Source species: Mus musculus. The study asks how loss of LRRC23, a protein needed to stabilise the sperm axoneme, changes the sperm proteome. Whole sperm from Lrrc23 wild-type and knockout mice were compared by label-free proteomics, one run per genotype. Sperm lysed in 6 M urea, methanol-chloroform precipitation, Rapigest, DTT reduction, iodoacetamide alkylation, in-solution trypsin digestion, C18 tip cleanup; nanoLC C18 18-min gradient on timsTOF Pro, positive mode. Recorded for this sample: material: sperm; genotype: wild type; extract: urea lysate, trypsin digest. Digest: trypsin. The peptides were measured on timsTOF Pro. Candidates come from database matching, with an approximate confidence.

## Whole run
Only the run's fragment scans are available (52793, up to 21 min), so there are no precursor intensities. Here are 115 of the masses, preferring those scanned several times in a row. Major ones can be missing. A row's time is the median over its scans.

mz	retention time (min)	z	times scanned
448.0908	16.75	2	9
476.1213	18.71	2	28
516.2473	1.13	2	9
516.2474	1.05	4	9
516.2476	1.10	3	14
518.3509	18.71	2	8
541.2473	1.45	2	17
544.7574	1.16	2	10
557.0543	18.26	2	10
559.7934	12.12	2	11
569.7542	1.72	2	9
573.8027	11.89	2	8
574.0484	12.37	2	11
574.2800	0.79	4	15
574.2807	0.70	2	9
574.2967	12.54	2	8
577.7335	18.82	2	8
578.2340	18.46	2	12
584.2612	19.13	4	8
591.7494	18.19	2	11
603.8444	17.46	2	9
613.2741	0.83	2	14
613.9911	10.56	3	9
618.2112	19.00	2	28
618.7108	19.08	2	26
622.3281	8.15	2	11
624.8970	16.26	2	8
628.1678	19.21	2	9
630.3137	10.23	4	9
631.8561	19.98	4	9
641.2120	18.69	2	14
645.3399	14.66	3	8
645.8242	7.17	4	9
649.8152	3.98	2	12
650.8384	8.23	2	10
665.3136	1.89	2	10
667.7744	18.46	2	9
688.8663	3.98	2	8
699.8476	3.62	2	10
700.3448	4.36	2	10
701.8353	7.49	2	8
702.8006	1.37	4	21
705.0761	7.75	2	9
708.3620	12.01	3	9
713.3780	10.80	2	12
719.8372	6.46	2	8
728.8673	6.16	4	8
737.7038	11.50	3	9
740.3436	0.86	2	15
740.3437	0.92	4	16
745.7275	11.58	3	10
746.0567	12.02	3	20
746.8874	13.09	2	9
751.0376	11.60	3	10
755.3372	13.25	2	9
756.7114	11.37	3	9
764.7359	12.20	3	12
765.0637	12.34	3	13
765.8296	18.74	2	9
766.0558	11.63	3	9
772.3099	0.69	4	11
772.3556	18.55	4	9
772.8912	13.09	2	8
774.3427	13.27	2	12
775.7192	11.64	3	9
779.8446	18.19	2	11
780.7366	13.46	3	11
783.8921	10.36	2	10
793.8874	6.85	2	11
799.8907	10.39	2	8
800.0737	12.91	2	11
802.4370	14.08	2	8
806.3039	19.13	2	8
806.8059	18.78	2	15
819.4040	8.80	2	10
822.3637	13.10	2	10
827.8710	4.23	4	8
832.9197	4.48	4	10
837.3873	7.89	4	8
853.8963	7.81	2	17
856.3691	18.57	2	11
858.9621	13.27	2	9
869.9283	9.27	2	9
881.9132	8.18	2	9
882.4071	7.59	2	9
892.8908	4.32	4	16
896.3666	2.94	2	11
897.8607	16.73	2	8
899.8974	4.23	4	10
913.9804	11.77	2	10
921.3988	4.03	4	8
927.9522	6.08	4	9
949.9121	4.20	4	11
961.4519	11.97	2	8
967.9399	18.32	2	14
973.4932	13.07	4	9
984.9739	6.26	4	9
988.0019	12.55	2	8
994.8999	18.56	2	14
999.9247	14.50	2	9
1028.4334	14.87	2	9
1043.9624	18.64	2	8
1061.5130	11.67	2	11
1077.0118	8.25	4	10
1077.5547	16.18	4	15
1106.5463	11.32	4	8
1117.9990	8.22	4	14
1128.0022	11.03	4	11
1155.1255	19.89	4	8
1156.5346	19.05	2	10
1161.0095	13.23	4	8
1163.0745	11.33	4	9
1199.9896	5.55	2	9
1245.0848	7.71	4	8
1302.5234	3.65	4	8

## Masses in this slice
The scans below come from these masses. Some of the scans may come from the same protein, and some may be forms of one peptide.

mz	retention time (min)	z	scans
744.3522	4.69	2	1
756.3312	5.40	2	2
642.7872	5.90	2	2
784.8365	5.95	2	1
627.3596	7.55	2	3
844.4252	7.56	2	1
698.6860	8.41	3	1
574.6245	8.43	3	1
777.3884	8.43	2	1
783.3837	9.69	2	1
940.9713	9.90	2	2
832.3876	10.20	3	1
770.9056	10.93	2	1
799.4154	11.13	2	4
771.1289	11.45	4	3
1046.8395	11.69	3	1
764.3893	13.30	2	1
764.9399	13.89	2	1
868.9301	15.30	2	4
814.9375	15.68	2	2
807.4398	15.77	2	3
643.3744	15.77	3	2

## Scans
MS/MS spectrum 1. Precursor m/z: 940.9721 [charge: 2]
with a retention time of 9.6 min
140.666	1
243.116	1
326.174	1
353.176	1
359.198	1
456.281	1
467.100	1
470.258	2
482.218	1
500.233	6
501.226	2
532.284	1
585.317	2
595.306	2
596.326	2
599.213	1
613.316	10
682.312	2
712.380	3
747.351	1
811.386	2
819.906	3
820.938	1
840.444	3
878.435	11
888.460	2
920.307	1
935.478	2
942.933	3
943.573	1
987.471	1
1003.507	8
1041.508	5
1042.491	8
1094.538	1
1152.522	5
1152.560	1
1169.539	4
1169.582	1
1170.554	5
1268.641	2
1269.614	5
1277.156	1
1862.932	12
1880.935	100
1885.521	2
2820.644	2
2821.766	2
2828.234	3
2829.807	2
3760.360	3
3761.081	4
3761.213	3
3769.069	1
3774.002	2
Putative peptide: ELQELVQYPVEH(cam)PDK
Reliability: tentative, 45%
Next best: ELQELVQYPVE(cam)HPDK (speculative, 25%); other (speculative, 30%)
Fragment assignments, assuming the first: 682.312 [y5]; 878.435 [y7 +PV]; 1041.508 [y8 +Y]; 1169.539 [y9 +Q]; 1268.641 [y10 +V]; 819.906 [y13++ +QEL]; 500.233 [b4]; 613.316 [b5 +L]; 712.380 [b6 +V]; 840.444 [b7 +Q]; 1003.507 [b8 +Y]; 1152.522 [y9-NH3]; 811.386 [y13-NH3++]; 353.176 [b3-H2O]; 482.218 [b4-H2O]; 595.306 [b5-H2O]; 1880.935 [p]; 470.258 [int. QELV]

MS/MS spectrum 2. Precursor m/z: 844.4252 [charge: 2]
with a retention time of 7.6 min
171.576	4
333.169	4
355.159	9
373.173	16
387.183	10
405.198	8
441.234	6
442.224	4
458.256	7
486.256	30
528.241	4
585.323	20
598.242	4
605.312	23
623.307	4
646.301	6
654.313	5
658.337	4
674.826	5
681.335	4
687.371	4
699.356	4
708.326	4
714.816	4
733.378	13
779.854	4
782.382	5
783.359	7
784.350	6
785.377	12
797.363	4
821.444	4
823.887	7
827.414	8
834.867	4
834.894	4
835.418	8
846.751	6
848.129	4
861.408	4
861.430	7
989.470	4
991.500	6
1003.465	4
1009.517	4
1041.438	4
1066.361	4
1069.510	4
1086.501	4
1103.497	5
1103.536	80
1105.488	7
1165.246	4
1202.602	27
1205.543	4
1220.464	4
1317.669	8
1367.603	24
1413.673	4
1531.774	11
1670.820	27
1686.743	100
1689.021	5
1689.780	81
Putative peptide: (cam)-VTDLVNQQQSLEEK
Reliability: good, 90%
Next best: none in contention
Fragment assignments: 405.198 [y3 +EEK]; 605.312 [y5 +SL]; 733.378 [y6 +Q]; 861.430 [y7 +Q]; 989.470 [y8 +Q]; 1103.536 [y9 +N]; 1202.602 [y10 +V]; 658.337 [y11++ +L]; 1531.774 [y13 +TD]; 373.173 [b3 +(cam)-VTD]; 486.256 [b4 +L]; 585.323 [b5 +V]; 699.356 [b6 +N]; 827.414 [b7 +Q]; 387.183 [y3-H2O]; 1086.501 [y9-NH3]; 1413.673 [y12-NH3]; 355.159 [b3-H2O]; 835.418 [p-H2O++]

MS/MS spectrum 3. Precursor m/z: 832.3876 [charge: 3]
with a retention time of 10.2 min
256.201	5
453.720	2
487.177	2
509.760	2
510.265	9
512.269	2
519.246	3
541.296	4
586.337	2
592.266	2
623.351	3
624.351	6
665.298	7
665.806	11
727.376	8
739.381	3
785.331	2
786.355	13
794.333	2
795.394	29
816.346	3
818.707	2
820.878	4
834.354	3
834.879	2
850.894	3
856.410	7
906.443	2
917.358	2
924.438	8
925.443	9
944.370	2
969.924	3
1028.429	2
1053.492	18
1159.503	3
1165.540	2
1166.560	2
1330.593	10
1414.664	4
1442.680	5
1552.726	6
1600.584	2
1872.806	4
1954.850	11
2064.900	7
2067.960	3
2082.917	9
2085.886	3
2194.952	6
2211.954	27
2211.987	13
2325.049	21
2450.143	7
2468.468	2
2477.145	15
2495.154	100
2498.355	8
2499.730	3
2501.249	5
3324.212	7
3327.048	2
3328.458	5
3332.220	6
Putative peptide: (cam)-LLEQWEKDDDIEEGDLPEHK
Reliability: fair, 80%
Next best: other (speculative, 20%)
Fragment assignments: 510.265 [y4]; 623.351 [y5 +L]; 795.394 [y7 +GD]; 924.438 [y8 +E]; 1053.492 [y9 +E]; 1166.560 [y10 +I]; 1954.850 [y16]; 2211.954 [y18 +EQ]; 2325.049 [y19 +L]; 541.296 [b4]; 727.376 [b5 +W]; 856.410 [b6 +E]; 665.298 [b10++]; 1442.680 [b11 +I]; 786.355 [b12++ +E]; 850.894 [b13++ +E]; 1872.806 [b15 +GD]; 2082.917 [b17 +LP]; 2211.987 [b18 +E]; 906.443 [y8-H2O]; 453.720 [y8-H2O++]; 2064.900 [b17-H2O]; 2194.952 [b18-NH3]; 256.201 [a2]; 2495.154 [p]; 925.443 [y8 M+1]

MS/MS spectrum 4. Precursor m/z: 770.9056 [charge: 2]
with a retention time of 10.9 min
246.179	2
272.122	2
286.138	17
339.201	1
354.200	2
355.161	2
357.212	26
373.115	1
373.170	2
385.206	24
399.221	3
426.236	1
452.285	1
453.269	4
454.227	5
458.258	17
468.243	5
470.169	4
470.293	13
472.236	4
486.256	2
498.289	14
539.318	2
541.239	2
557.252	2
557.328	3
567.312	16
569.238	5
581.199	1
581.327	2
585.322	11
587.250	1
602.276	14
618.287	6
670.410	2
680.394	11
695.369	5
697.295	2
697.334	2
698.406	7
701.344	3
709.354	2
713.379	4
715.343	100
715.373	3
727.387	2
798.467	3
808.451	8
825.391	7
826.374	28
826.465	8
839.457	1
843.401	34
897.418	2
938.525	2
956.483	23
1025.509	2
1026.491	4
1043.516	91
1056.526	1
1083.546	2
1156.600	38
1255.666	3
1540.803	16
Putative peptide: LGDVISIQPC(cam)PDVK
Reliability: firm, 99%
Next best: none in contention
Fragment assignments: 246.179 [y2 +VK]; 458.258 [y4 +PD]; 618.287 [y5 +C(cam)]; 715.343 [y6 +P]; 843.401 [y7 +Q]; 956.483 [y8 +I]; 1043.516 [y9 +S]; 1156.600 [y10 +I]; 1255.666 [y11 +V]; 286.138 [b3 +LGD]; 385.206 [b4 +V]; 498.289 [b5 +I]; 585.322 [b6 +S]; 698.406 [b7 +I]; 826.465 [b8 +Q]; 1083.546 [b10 +PC(cam)]; 697.334 [y6-H2O]; 825.391 [y7-H2O]; 826.374 [y7-NH3]; 1025.509 [y9-H2O]; 1026.491 [y9-NH3]; 567.312 [b6-H2O]; 680.394 [b7-H2O]; 808.451 [b8-H2O]; 357.212 [a4]; 470.293 [a5]; 557.328 [a6]; 670.410 [a7]; 798.467 [a8]; 1540.803 [p]; 272.122 [int. GDV]; 339.201 [int. IQP]; 373.115 [int. C(cam)PD]; 426.236 [int. SIQP]; 470.169 [int. PC(cam)PD]; 569.238 [int. PC(cam)PDV]

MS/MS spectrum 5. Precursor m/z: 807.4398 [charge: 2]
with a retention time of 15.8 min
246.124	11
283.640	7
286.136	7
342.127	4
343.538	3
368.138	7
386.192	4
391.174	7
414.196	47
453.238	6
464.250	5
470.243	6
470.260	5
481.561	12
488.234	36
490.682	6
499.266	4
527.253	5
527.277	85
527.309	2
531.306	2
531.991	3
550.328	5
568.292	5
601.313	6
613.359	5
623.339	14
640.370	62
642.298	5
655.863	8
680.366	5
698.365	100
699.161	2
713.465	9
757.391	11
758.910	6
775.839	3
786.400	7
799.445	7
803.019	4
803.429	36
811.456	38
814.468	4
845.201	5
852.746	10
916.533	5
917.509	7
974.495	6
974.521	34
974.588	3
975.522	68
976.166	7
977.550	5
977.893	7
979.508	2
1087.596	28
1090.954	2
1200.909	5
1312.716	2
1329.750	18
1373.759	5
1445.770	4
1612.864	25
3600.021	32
Putative peptide: (cam)-LDQLIYIPLPDEK
Reliability: fair, 70%
Next best: other (speculative, 30%)
Fragment assignments: 391.174 [y3 +DEK]; 488.234 [y4 +P]; 601.313 [y5 +L]; 698.365 [y6 +P]; 811.456 [y7 +I]; 974.521 [y8 +Y]; 1087.596 [y9 +I]; 286.136 [b2 +(cam)-LD]; 414.196 [b3 +Q]; 527.277 [b4 +L]; 640.370 [b5 +I]; 803.429 [b6 +Y]; 680.366 [y6-H2O]; 655.863 [y11-H2O++]; 623.339 [b5-NH3]; 786.400 [b6-NH3]; 342.127 [int. PDE]; 470.260 [int. DQLI]

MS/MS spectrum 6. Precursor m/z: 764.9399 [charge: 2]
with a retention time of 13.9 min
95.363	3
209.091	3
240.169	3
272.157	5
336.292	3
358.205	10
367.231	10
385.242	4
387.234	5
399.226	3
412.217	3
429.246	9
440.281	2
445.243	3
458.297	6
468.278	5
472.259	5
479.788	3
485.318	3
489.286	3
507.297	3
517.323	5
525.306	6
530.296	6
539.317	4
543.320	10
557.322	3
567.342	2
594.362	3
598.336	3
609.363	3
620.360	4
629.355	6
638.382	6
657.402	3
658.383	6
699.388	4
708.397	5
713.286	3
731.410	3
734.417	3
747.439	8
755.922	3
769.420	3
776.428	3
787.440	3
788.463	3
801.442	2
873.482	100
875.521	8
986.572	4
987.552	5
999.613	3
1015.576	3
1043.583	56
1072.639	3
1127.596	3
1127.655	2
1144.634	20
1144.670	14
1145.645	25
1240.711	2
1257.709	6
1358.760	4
Putative peptide: VATLTGLPFVTAPNK
Reliability: fair, 75%
Next best: other (speculative, 25%)
Fragment assignments: 358.205 [y3 +PNK]; 429.246 [y4 +A]; 530.296 [y5 +T]; 629.355 [y6 +V]; 776.428 [y7 +F]; 873.482 [y8 +P]; 986.572 [y9 +L]; 1043.583 [y10 +G]; 1144.634 [y11 +T]; 1257.709 [y12 +L]; 1358.760 [y13 +T]; 272.157 [b3 +VAT]; 385.242 [b4 +L]; 543.320 [b6 +TG]; 412.217 [y4-NH3]; 1127.596 [y11-NH3]; 1240.711 [y12-NH3]; 620.360 [y12-H2O++]; 367.231 [b4-H2O]; 468.278 [b5-H2O]; 525.306 [b6-H2O]; 638.382 [b7-H2O]; 755.922 [p-H2O++]; 445.243 [int. PFVT]; 1145.645 [y11 M+1]

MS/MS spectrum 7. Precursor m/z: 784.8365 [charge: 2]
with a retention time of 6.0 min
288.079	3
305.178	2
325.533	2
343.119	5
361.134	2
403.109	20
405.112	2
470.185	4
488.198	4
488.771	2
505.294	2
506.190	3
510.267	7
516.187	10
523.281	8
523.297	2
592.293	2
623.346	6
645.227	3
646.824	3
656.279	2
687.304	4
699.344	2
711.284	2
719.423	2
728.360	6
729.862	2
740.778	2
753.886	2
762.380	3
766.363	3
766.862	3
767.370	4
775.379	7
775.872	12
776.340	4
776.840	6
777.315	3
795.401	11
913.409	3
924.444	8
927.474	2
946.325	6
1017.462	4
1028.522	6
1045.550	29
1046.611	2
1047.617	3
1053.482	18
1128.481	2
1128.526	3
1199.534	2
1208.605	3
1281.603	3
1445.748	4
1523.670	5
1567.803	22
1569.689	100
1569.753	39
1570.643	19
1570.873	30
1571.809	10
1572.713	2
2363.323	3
Putative peptide: (cam)-DDDIEEGDLPEHK
Reliability: tentative, 50%
Next best: DD(cam)DIEEGDLPEHK (speculative, 15%); D(cam)DDIEEGDLPEHK (speculative, 10%); other (speculative, 25%)
Fragment assignments, assuming the first: 510.267 [y4]; 623.346 [y5 +L]; 795.401 [y7 +GD]; 924.444 [y8 +E]; 1053.482 [y9 +E]; 1281.603 [y11 +DI]; 288.079 [b2 +(cam)-DD]; 403.109 [b3 +D]; 516.187 [b4 +I]; 645.227 [b5 +E]; 946.325 [b8 +EGD]; 488.198 [a4]; 776.340 [p-NH3++]; 776.840 [p-NH3++ M+1]

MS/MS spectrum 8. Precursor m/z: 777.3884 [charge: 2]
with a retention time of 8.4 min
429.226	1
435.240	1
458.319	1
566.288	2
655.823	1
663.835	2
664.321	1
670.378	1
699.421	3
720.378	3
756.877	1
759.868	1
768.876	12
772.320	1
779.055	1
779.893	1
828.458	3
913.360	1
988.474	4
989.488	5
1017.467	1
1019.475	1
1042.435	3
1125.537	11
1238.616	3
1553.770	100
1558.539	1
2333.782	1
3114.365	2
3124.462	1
Putative peptide: DTVIHC(cam)EGEPIKR
Reliability: good, 90%
Next best: none in contention
Fragment assignments: 699.421 [y6]; 828.458 [y7 +E]; 988.474 [y8 +C(cam)]; 1125.537 [y9 +H]; 1238.616 [y10 +I]; 429.226 [b4]; 566.288 [b5 +H]; 768.876 [p-NH3++]

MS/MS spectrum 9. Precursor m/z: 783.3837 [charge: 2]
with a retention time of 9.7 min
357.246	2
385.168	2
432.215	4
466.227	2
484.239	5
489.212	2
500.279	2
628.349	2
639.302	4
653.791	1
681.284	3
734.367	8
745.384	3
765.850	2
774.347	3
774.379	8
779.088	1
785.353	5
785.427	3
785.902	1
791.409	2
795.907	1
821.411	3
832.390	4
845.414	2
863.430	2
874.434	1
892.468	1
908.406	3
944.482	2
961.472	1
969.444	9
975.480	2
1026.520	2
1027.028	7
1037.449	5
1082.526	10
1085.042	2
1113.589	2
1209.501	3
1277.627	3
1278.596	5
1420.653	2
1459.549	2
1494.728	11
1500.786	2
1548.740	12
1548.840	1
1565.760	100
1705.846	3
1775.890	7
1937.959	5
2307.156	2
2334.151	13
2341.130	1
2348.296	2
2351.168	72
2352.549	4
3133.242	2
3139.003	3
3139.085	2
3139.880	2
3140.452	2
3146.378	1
Putative peptide: APDTVIHC(cam)EGEPIK
Reliability: fair, 75%
Next best: APDTVIHEC(cam)GEPIK (speculative, 20%)
Fragment assignments, assuming the first: 357.246 [y3 +PIK]; 832.390 [y7]; 969.444 [y8 +H]; 1082.526 [y9 +I]; 1494.728 [y13]; 385.168 [b4]; 484.239 [b5 +V]; 1209.501 [b11]; 653.791 [b12++ +P]; 466.227 [b5-H2O]; 774.379 [p-H2O++]; 1565.760 [p]

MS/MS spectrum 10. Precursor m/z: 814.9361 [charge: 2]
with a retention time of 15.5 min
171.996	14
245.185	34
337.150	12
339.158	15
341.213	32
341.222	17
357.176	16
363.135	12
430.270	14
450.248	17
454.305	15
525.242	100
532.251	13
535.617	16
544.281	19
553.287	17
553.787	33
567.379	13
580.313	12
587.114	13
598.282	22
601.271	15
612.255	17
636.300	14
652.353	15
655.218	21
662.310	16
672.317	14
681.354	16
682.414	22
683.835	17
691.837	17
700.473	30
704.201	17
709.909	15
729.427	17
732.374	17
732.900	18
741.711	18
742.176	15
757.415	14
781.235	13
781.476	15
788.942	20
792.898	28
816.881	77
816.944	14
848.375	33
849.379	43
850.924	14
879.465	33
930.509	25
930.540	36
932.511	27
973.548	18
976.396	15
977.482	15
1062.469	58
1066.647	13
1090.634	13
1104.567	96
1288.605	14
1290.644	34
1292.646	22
Putative peptide: (cam)-VLALLDVPDMTQEK
Reliability: tentative, 40%
Next best: other (tentative, 60%)
Fragment assignments: 636.300 [y5]; 848.375 [y7 +PD]; 1062.469 [y9 +DV]; 341.222 [b3 +(cam)-VLA]; 454.305 [b4 +L]; 567.379 [b5 +L]; 682.414 [b6 +D]; 781.476 [b7 +V]

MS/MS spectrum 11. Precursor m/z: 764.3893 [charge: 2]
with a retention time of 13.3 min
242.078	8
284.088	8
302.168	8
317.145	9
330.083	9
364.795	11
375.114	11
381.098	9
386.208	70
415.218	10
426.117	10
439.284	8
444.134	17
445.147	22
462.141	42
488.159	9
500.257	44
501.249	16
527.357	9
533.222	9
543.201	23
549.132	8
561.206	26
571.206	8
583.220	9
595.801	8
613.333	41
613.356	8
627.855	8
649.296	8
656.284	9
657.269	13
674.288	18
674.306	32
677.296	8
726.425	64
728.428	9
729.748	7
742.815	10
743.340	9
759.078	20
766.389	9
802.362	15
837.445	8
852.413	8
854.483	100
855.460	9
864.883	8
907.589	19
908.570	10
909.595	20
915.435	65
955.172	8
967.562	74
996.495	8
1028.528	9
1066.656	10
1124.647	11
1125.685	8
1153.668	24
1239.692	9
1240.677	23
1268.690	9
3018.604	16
Putative peptide: (cam)-SDDSVIQLLNPNR
Reliability: tentative, 60%
Next best: SD(cam)DSVIQLLNPNR (speculative, 10%); other (speculative, 30%)
Fragment assignments, assuming the first: 386.208 [y3 +PNR]; 500.257 [y4 +N]; 613.333 [y5 +L]; 726.425 [y6 +L]; 854.483 [y7 +Q]; 967.562 [y8 +I]; 1066.656 [y9 +V]; 1153.668 [y10 +S]; 1268.690 [y11 +D]; 375.114 [b3 +(cam)-SDD]; 462.141 [b4 +S]; 561.206 [b5 +V]; 674.306 [b6 +I]; 802.362 [b7 +Q]; 915.435 [b8 +L]; 1028.528 [b9 +L]; 837.445 [y7-NH3]; 242.078 [b2-H2O]; 444.134 [b4-H2O]; 543.201 [b5-H2O]; 656.284 [b6-H2O]; 533.222 [a5]; 415.218 [int. DSVI]

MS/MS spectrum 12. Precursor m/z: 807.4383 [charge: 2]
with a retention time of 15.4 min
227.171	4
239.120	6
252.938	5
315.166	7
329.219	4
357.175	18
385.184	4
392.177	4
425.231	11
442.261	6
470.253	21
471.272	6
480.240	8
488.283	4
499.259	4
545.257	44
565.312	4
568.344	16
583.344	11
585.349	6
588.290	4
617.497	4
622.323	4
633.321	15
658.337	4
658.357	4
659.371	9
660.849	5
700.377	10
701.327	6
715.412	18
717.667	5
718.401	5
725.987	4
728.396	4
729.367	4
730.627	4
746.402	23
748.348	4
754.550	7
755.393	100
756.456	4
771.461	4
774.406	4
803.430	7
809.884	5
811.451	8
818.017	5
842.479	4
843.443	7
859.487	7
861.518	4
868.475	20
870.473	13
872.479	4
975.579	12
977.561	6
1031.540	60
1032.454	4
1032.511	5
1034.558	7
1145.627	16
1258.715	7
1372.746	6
Putative peptide: LDQLIYIPLPDE(cam)K
Reliability: fair, 65%
Next best: LDQLIYIPLPD(cam)EK (speculative, 5%); other (speculative, 30%)
Fragment assignments, assuming the first: 545.257 [y4]; 658.337 [y5 +L]; 755.393 [y6 +P]; 868.475 [y7 +I]; 1031.540 [y8 +Y]; 357.175 [b3 +LDQ]; 470.253 [b4 +L]; 583.344 [b5 +I]; 746.402 [b6 +Y]; 859.487 [b7 +I]; 315.166 [y2-H2O]; 728.396 [b6-H2O]; 729.367 [b6-NH3]; 442.261 [a4]

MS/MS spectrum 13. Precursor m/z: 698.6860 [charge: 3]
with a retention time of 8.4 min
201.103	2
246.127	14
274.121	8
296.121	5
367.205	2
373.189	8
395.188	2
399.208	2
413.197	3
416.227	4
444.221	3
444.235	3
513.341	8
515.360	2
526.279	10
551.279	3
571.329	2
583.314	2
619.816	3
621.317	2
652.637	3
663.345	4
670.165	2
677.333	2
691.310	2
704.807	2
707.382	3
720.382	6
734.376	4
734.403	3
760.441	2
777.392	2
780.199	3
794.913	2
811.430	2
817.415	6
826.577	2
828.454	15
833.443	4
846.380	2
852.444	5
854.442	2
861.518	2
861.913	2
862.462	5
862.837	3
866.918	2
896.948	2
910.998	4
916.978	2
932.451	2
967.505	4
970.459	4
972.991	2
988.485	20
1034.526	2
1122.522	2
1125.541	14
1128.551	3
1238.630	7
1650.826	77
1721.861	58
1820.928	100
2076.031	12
Against scan 8, the neutral mass is about 540.27 Da heavier. Shared peaks include that scan's y7, y8, y9 and y10.
Putative peptide: C(cam)IVAPDTVIHC(cam)EGEPIKR
Reliability: firm, 99%
Next best: none in contention
Fragment assignments: 828.454 [y7]; 988.485 [y8 +C(cam)]; 1125.541 [y9 +H]; 1238.630 [y10 +I]; 619.816 [y10++]; 777.392 [y13++ +DTV]; 1650.826 [y14 +P]; 1721.861 [y15 +A]; 1820.928 [y16 +V]; 967.505 [y17++ +I]; 274.121 [b2 +C(cam)I]; 373.189 [b3 +V]; 444.221 [b4 +A]; 811.430 [y7-NH3]; 246.127 [a2]; 663.345 [int. PDTVIH]

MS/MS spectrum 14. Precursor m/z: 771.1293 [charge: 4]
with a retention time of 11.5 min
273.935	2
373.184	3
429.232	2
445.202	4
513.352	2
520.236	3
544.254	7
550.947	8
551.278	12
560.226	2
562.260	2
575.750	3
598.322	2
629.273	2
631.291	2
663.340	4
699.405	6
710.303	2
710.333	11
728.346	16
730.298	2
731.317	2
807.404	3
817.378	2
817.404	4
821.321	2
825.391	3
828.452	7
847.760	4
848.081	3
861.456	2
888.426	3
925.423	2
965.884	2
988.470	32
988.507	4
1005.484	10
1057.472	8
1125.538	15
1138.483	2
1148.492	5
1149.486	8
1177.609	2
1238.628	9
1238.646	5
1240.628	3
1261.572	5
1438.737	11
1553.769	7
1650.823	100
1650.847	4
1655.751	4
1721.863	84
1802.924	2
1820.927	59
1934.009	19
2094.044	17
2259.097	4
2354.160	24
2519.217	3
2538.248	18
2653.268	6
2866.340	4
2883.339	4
Relative to scan 13, the neutral mass is about 987.45 Da heavier. The peaks in common include scan 13's y7, y9, y10, y14, y15 and y16. Shifted by that mass: scan 13's b2 to 1261.572 (b11 here).
Putative peptide: VVETDPSPYC(cam)IVAPDTVIHC(cam)EGEPIKR
Reliability: firm, 99%
Next best: none in contention
Fragment assignments: 513.352 [y4]; 699.405 [y6 +GE]; 828.452 [y7 +E]; 1125.538 [y9 +HC(cam)]; 1238.628 [y10 +I]; 1438.737 [y12 +TV]; 1553.769 [y13 +D]; 1650.823 [y14 +P]; 550.947 [y14+++]; 1721.863 [y15 +A]; 1820.927 [y16 +V]; 1934.009 [y17 +I]; 2354.160 [y20 +PYC(cam)]; 2538.248 [y22 +PS]; 2653.268 [y23 +D]; 2883.339 [y25 +ET]; 429.232 [b4]; 544.254 [b5 +D]; 728.346 [b7 +PS]; 825.391 [b8 +P]; 988.470 [b9 +Y]; 1148.492 [b10 +C(cam)]; 1261.572 [b11 +I]; 2094.044 [b19]; 817.404 [y14-NH3++]; 1802.924 [y16-H2O]; 2866.340 [y25-NH3]; 710.333 [b7-H2O]; 663.340 [int. PDTVIH]; 551.278 [y14+++ M+1]

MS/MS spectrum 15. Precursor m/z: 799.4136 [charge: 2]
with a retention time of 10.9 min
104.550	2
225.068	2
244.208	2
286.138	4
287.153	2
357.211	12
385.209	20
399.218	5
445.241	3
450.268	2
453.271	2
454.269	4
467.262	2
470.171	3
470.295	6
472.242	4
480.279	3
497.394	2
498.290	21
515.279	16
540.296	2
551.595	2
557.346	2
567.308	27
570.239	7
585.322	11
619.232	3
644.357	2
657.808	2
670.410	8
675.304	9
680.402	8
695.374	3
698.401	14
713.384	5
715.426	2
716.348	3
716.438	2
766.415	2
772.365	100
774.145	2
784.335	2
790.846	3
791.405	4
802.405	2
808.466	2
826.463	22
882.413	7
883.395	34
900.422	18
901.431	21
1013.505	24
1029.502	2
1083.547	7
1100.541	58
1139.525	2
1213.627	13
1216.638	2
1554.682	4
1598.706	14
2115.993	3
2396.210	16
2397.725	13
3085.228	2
Compared with scan 4, the neutral mass is about 57.02 Da heavier. Shared peaks include that scan's b3, b4, b5, b6, b7, b8 and b10. Moved by the same mass: scan 4's y4 to 515.279, y5 to 675.304, y6 to 772.365, y7 to 900.422, y8 to 1013.505.
Putative peptide: LGDVISIQPC(cam)PD(cam)VK
Reliability: fair, 70%
Next best: other (speculative, 30%)
Fragment assignments: 515.279 [y4]; 675.304 [y5 +C(cam)]; 772.365 [y6 +P]; 900.422 [y7 +Q]; 1013.505 [y8 +I]; 1100.541 [y9 +S]; 1213.627 [y10 +I]; 286.138 [b3 +LGD]; 385.209 [b4 +V]; 498.290 [b5 +I]; 585.322 [b6 +S]; 698.401 [b7 +I]; 826.463 [b8 +Q]; 1083.547 [b10 +PC(cam)]; 882.413 [y7-H2O]; 883.395 [y7-NH3]; 480.279 [b5-H2O]; 567.308 [b6-H2O]; 680.402 [b7-H2O]; 357.211 [a4]; 470.295 [a5]; 670.410 [a7]; 901.431 [y7 M+1]

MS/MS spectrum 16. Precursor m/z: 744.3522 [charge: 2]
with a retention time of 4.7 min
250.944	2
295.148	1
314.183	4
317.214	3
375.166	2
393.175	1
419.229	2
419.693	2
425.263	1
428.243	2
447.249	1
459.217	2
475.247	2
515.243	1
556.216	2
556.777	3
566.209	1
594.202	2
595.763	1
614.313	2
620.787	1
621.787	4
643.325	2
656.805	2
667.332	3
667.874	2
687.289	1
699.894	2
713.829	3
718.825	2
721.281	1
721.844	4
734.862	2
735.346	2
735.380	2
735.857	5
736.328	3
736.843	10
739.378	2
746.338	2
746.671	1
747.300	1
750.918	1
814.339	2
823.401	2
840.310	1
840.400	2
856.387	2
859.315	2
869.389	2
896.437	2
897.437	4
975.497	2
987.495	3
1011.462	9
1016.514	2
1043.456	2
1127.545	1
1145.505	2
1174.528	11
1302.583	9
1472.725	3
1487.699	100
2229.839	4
Putative peptide: (cam)-KQYDTYGEEGLK
Reliability: tentative, 60%
Next best: K(cam)QYDTYGEEGLK (speculative, 25%)
Fragment assignments, assuming the first: 317.214 [y3 +GLK]; 896.437 [y8]; 1011.462 [y9 +D]; 1174.528 [y10 +Y]; 1302.583 [y11 +Q]; 314.183 [b2 +(cam)-KQ]; 856.387 [b6]; 614.313 [y6-H2O]; 419.693 [b6-H2O++]; 735.346 [p-H2O++]; 1487.699 [p]

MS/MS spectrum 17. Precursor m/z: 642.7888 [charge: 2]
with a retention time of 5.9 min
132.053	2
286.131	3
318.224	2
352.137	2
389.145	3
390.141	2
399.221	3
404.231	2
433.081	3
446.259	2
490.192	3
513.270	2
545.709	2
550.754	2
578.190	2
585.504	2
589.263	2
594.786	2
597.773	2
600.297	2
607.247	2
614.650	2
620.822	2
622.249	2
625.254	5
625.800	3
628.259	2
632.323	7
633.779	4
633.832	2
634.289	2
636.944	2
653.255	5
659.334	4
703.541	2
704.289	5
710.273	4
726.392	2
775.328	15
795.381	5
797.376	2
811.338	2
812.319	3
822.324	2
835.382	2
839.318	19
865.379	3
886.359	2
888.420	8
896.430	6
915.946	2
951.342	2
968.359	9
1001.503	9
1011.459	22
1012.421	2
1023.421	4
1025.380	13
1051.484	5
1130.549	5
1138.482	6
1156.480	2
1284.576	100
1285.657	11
Putative peptide: unknown

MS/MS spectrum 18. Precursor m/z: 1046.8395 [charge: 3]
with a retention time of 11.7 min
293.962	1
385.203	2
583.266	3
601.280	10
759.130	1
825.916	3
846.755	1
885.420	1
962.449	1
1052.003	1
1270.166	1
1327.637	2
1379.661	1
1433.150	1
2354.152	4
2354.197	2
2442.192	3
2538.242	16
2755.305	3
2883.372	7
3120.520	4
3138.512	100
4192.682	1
Putative peptide: (cam)-VVETDPSPYC(cam)IVAPDTVIHC(cam)EGEPIKR
Reliability: speculative, 35%
Next best: other (fair, 65%)
Fragment assignments: 825.916 [y14++]; 2354.152 [y20]; 2538.242 [y22 +PS]; 2883.372 [y25 +ETD]; 385.203 [b3 +(cam)-VVE]; 601.280 [b5 +TD]; 583.266 [b5-H2O]; 3138.512 [p]

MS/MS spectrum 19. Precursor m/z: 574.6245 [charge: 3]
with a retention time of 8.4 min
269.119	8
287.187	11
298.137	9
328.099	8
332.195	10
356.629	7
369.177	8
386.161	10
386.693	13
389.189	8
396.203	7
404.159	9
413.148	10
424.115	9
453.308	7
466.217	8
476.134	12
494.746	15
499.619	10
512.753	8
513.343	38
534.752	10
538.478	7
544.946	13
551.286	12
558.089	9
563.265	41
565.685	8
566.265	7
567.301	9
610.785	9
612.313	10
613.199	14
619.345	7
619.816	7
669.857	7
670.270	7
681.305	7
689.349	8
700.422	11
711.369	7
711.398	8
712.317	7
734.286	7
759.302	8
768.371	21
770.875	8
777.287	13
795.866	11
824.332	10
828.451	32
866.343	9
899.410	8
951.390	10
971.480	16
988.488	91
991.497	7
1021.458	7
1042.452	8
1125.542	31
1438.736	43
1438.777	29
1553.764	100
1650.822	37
Relative to scan 8, this peptide measures about 168.09 Da heavier. The peaks in common include scan 8's y7, y8 and y9.
Putative peptide: APDTVIHC(cam)EGEPIKR
Reliability: firm, 99%
Next best: none in contention
Fragment assignments: 513.343 [y4]; 828.451 [y7 +EGE]; 988.488 [y8 +C(cam)]; 494.746 [y8++]; 1125.542 [y9 +H]; 619.816 [y10++ +I]; 1438.736 [y12 +TV]; 1553.764 [y13 +D]; 1650.822 [y14 +P]; 711.369 [y12-NH3++]

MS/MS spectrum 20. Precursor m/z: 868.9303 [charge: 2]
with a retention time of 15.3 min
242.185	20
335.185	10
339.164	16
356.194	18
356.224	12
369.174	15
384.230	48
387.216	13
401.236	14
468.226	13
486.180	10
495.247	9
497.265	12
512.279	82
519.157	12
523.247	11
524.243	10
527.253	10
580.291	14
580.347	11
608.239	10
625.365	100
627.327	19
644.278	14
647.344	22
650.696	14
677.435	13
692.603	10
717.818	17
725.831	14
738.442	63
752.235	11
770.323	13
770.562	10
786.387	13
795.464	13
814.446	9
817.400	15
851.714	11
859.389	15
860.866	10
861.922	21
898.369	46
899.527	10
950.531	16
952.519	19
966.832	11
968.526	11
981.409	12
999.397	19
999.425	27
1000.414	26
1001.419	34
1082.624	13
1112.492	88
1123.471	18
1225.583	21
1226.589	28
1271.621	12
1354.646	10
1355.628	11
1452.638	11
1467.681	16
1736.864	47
Putative peptide: (cam)-VINQILTEMDGMSTK
Reliability: fair, 75%
Next best: other (speculative, 25%)
Fragment assignments: 523.247 [y5]; 898.369 [y8 +EMD]; 999.425 [y9 +T]; 1112.492 [y10 +L]; 1225.583 [y11 +I]; 1467.681 [y13 +NQ]; 384.230 [b3 +(cam)-VIN]; 512.279 [b4 +Q]; 625.365 [b5 +I]; 738.442 [b6 +L]; 968.526 [b8 +TE]; 1271.621 [b11 +MDG]; 981.409 [y9-H2O]; 725.831 [y13-NH3++]; 495.247 [b4-NH3]; 950.531 [b8-H2O]; 242.185 [a2]; 356.224 [a3]; 356.194 [int. INQ]; 1226.589 [y11 M+1]

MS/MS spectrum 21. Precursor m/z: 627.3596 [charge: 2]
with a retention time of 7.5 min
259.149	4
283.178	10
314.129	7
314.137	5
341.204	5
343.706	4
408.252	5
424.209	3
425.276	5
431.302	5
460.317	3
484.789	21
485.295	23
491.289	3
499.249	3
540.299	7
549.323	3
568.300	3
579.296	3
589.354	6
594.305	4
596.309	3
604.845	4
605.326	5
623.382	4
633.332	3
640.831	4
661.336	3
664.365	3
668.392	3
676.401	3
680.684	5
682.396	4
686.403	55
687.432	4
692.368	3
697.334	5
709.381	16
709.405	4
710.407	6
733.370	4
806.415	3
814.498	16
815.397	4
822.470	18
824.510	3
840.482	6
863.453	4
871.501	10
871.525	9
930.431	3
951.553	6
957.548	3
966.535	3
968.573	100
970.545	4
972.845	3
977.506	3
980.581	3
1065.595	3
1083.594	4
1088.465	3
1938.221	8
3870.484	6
Putative peptide: (cam)-LDPGKPESILK
Reliability: good, 90%
Next best: none in contention
Fragment assignments: 460.317 [y4]; 589.354 [y5 +E]; 686.403 [y6 +P]; 343.706 [y6++]; 814.498 [y7 +K]; 871.525 [y8 +G]; 968.573 [y9 +P]; 484.789 [y9++]; 1083.594 [y10 +D]; 568.300 [b5]; 668.392 [y6-H2O]; 951.553 [y9-NH3]; 1065.595 [y10-H2O]; 540.299 [int. PESIL]; 485.295 [y9++ M+1]

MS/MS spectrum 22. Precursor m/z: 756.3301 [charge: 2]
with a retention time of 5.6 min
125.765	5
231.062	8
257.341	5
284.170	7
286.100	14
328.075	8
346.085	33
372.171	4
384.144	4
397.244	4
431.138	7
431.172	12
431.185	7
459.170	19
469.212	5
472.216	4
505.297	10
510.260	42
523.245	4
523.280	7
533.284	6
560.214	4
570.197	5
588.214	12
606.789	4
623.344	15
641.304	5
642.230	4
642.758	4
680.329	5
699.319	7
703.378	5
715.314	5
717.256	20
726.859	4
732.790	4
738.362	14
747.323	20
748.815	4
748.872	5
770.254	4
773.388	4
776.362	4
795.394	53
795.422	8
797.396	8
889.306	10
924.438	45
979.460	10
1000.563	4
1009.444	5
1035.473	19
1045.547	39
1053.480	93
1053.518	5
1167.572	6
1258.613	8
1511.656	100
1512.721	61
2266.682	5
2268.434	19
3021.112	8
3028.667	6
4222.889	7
Putative peptide: DDDIEEGDLPEHK
Reliability: firm, 99%
Next best: none in contention
Fragment assignments: 284.170 [y2 +HK]; 510.260 [y4 +PE]; 623.344 [y5 +L]; 795.394 [y7 +GD]; 924.438 [y8 +E]; 1053.480 [y9 +E]; 641.304 [y11++ +DI]; 231.062 [b2 +DD]; 346.085 [b3 +D]; 459.170 [b4 +I]; 588.214 [b5 +E]; 717.256 [b6 +E]; 889.306 [b8 +GD]; 1035.473 [y9-H2O]; 328.075 [b3-H2O]; 570.197 [b5-H2O]; 431.172 [a4]; 560.214 [a5]; 747.323 [p-H2O++]; 431.138 [int. EEGD]

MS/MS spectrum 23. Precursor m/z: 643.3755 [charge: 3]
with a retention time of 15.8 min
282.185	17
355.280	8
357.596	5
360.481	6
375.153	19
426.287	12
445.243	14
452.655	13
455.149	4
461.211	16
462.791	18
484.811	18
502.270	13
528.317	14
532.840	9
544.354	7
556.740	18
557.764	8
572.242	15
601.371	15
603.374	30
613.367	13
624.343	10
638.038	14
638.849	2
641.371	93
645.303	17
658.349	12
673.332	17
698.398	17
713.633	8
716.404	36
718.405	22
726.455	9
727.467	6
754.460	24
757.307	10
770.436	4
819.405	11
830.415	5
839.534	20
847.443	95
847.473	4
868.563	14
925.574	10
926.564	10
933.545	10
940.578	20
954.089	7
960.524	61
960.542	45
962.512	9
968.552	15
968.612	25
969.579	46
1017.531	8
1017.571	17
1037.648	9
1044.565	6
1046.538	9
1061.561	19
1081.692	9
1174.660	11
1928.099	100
Putative peptide: (cam)-RIVSQLLTLMDGLKQR
Reliability: fair, 70%
Next best: other (speculative, 30%)
Fragment assignments: 544.354 [y4]; 601.371 [y5 +G]; 716.404 [y6 +D]; 847.443 [y7 +M]; 960.524 [y8 +L]; 1061.561 [y9 +T]; 1174.660 [y10 +L]; 426.287 [b3 +(cam)-RIV]; 641.371 [b5 +SQ]; 754.460 [b6 +L]; 1081.692 [b9 +LTL]; 698.398 [y6-H2O]; 830.415 [y7-NH3]; 1044.565 [y9-NH3]; 624.343 [b5-NH3]; 1928.099 [p]

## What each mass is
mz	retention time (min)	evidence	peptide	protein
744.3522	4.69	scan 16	(cam)-KQYDTYGEEGLK (site uncertain)	Dnajb11
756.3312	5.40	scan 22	DDDIEEGDLPEHK	Mesd
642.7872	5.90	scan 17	unknown	-
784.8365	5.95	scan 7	(cam)-DDDIEEGDLPEHK (only a guess)	Mesd, if the peptide is right
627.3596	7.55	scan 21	(cam)-LDPGKPESILK	Mesd
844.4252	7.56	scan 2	(cam)-VTDLVNQQQSLEEK	Odf2
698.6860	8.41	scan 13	C(cam)IVAPDTVIHC(cam)EGEPIKR	Vcp
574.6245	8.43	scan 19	APDTVIHC(cam)EGEPIKR	Vcp
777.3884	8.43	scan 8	DTVIHC(cam)EGEPIKR	Vcp
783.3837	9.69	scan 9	APDTVIHC(cam)EGEPIK (uncertain)	Vcp, if the peptide is right
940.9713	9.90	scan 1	ELQELVQYPVEH(cam)PDK (only a guess)	Vcp, if the peptide is right
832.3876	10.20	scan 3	(cam)-LLEQWEKDDDIEEGDLPEHK (uncertain)	Mesd, if the peptide is right
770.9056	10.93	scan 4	LGDVISIQPC(cam)PDVK	Vcp
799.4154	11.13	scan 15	LGDVISIQPC(cam)PD(cam)VK (uncertain)	Vcp, if the peptide is right
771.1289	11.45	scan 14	VVETDPSPYC(cam)IVAPDTVIHC(cam)EGEPIKR	Vcp
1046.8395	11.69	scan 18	(cam)-VVETDPSPYC(cam)IVAPDTVIHC(cam)EGEPIKR (only a guess)	Vcp, if the peptide is right
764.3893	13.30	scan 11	(cam)-SDDSVIQLLNPNR (uncertain)	Cadm1, if the peptide is right
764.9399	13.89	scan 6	VATLTGLPFVTAPNK (uncertain)	-
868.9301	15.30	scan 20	(cam)-VINQILTEMDGMSTK (uncertain)	Vcp, if the peptide is right
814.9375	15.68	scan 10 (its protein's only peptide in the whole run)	(cam)-VLALLDVPDMTQEK (only a guess)	Bpnt2, if the peptide is right (rests on one peptide)
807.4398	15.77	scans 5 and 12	(cam)-LDQLIYIPLPDEK (uncertain)	Vcp, if the peptide is right
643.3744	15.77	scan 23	(cam)-RIVSQLLTLMDGLKQR (uncertain)	Vcp, if the peptide is right

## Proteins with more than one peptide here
- Scans 4, 8, 13, 14 and 19: 5 peptides of Transitional endoplasmic reticulum ATPase (Vcp, Q01853). These scans cover residues 96-109 and 165-191 of its 806 residues. Scans 1, 5, 9, 12, 15, 18, 20 and 23 may belong here too.
- Scans 21 and 22: 2 peptides of LRP chaperone MESD (Mesd, Q9ERE7). These scans cover residues 64-76 and 87-97 of its 224 residues. Scans 3 and 7 may belong here too.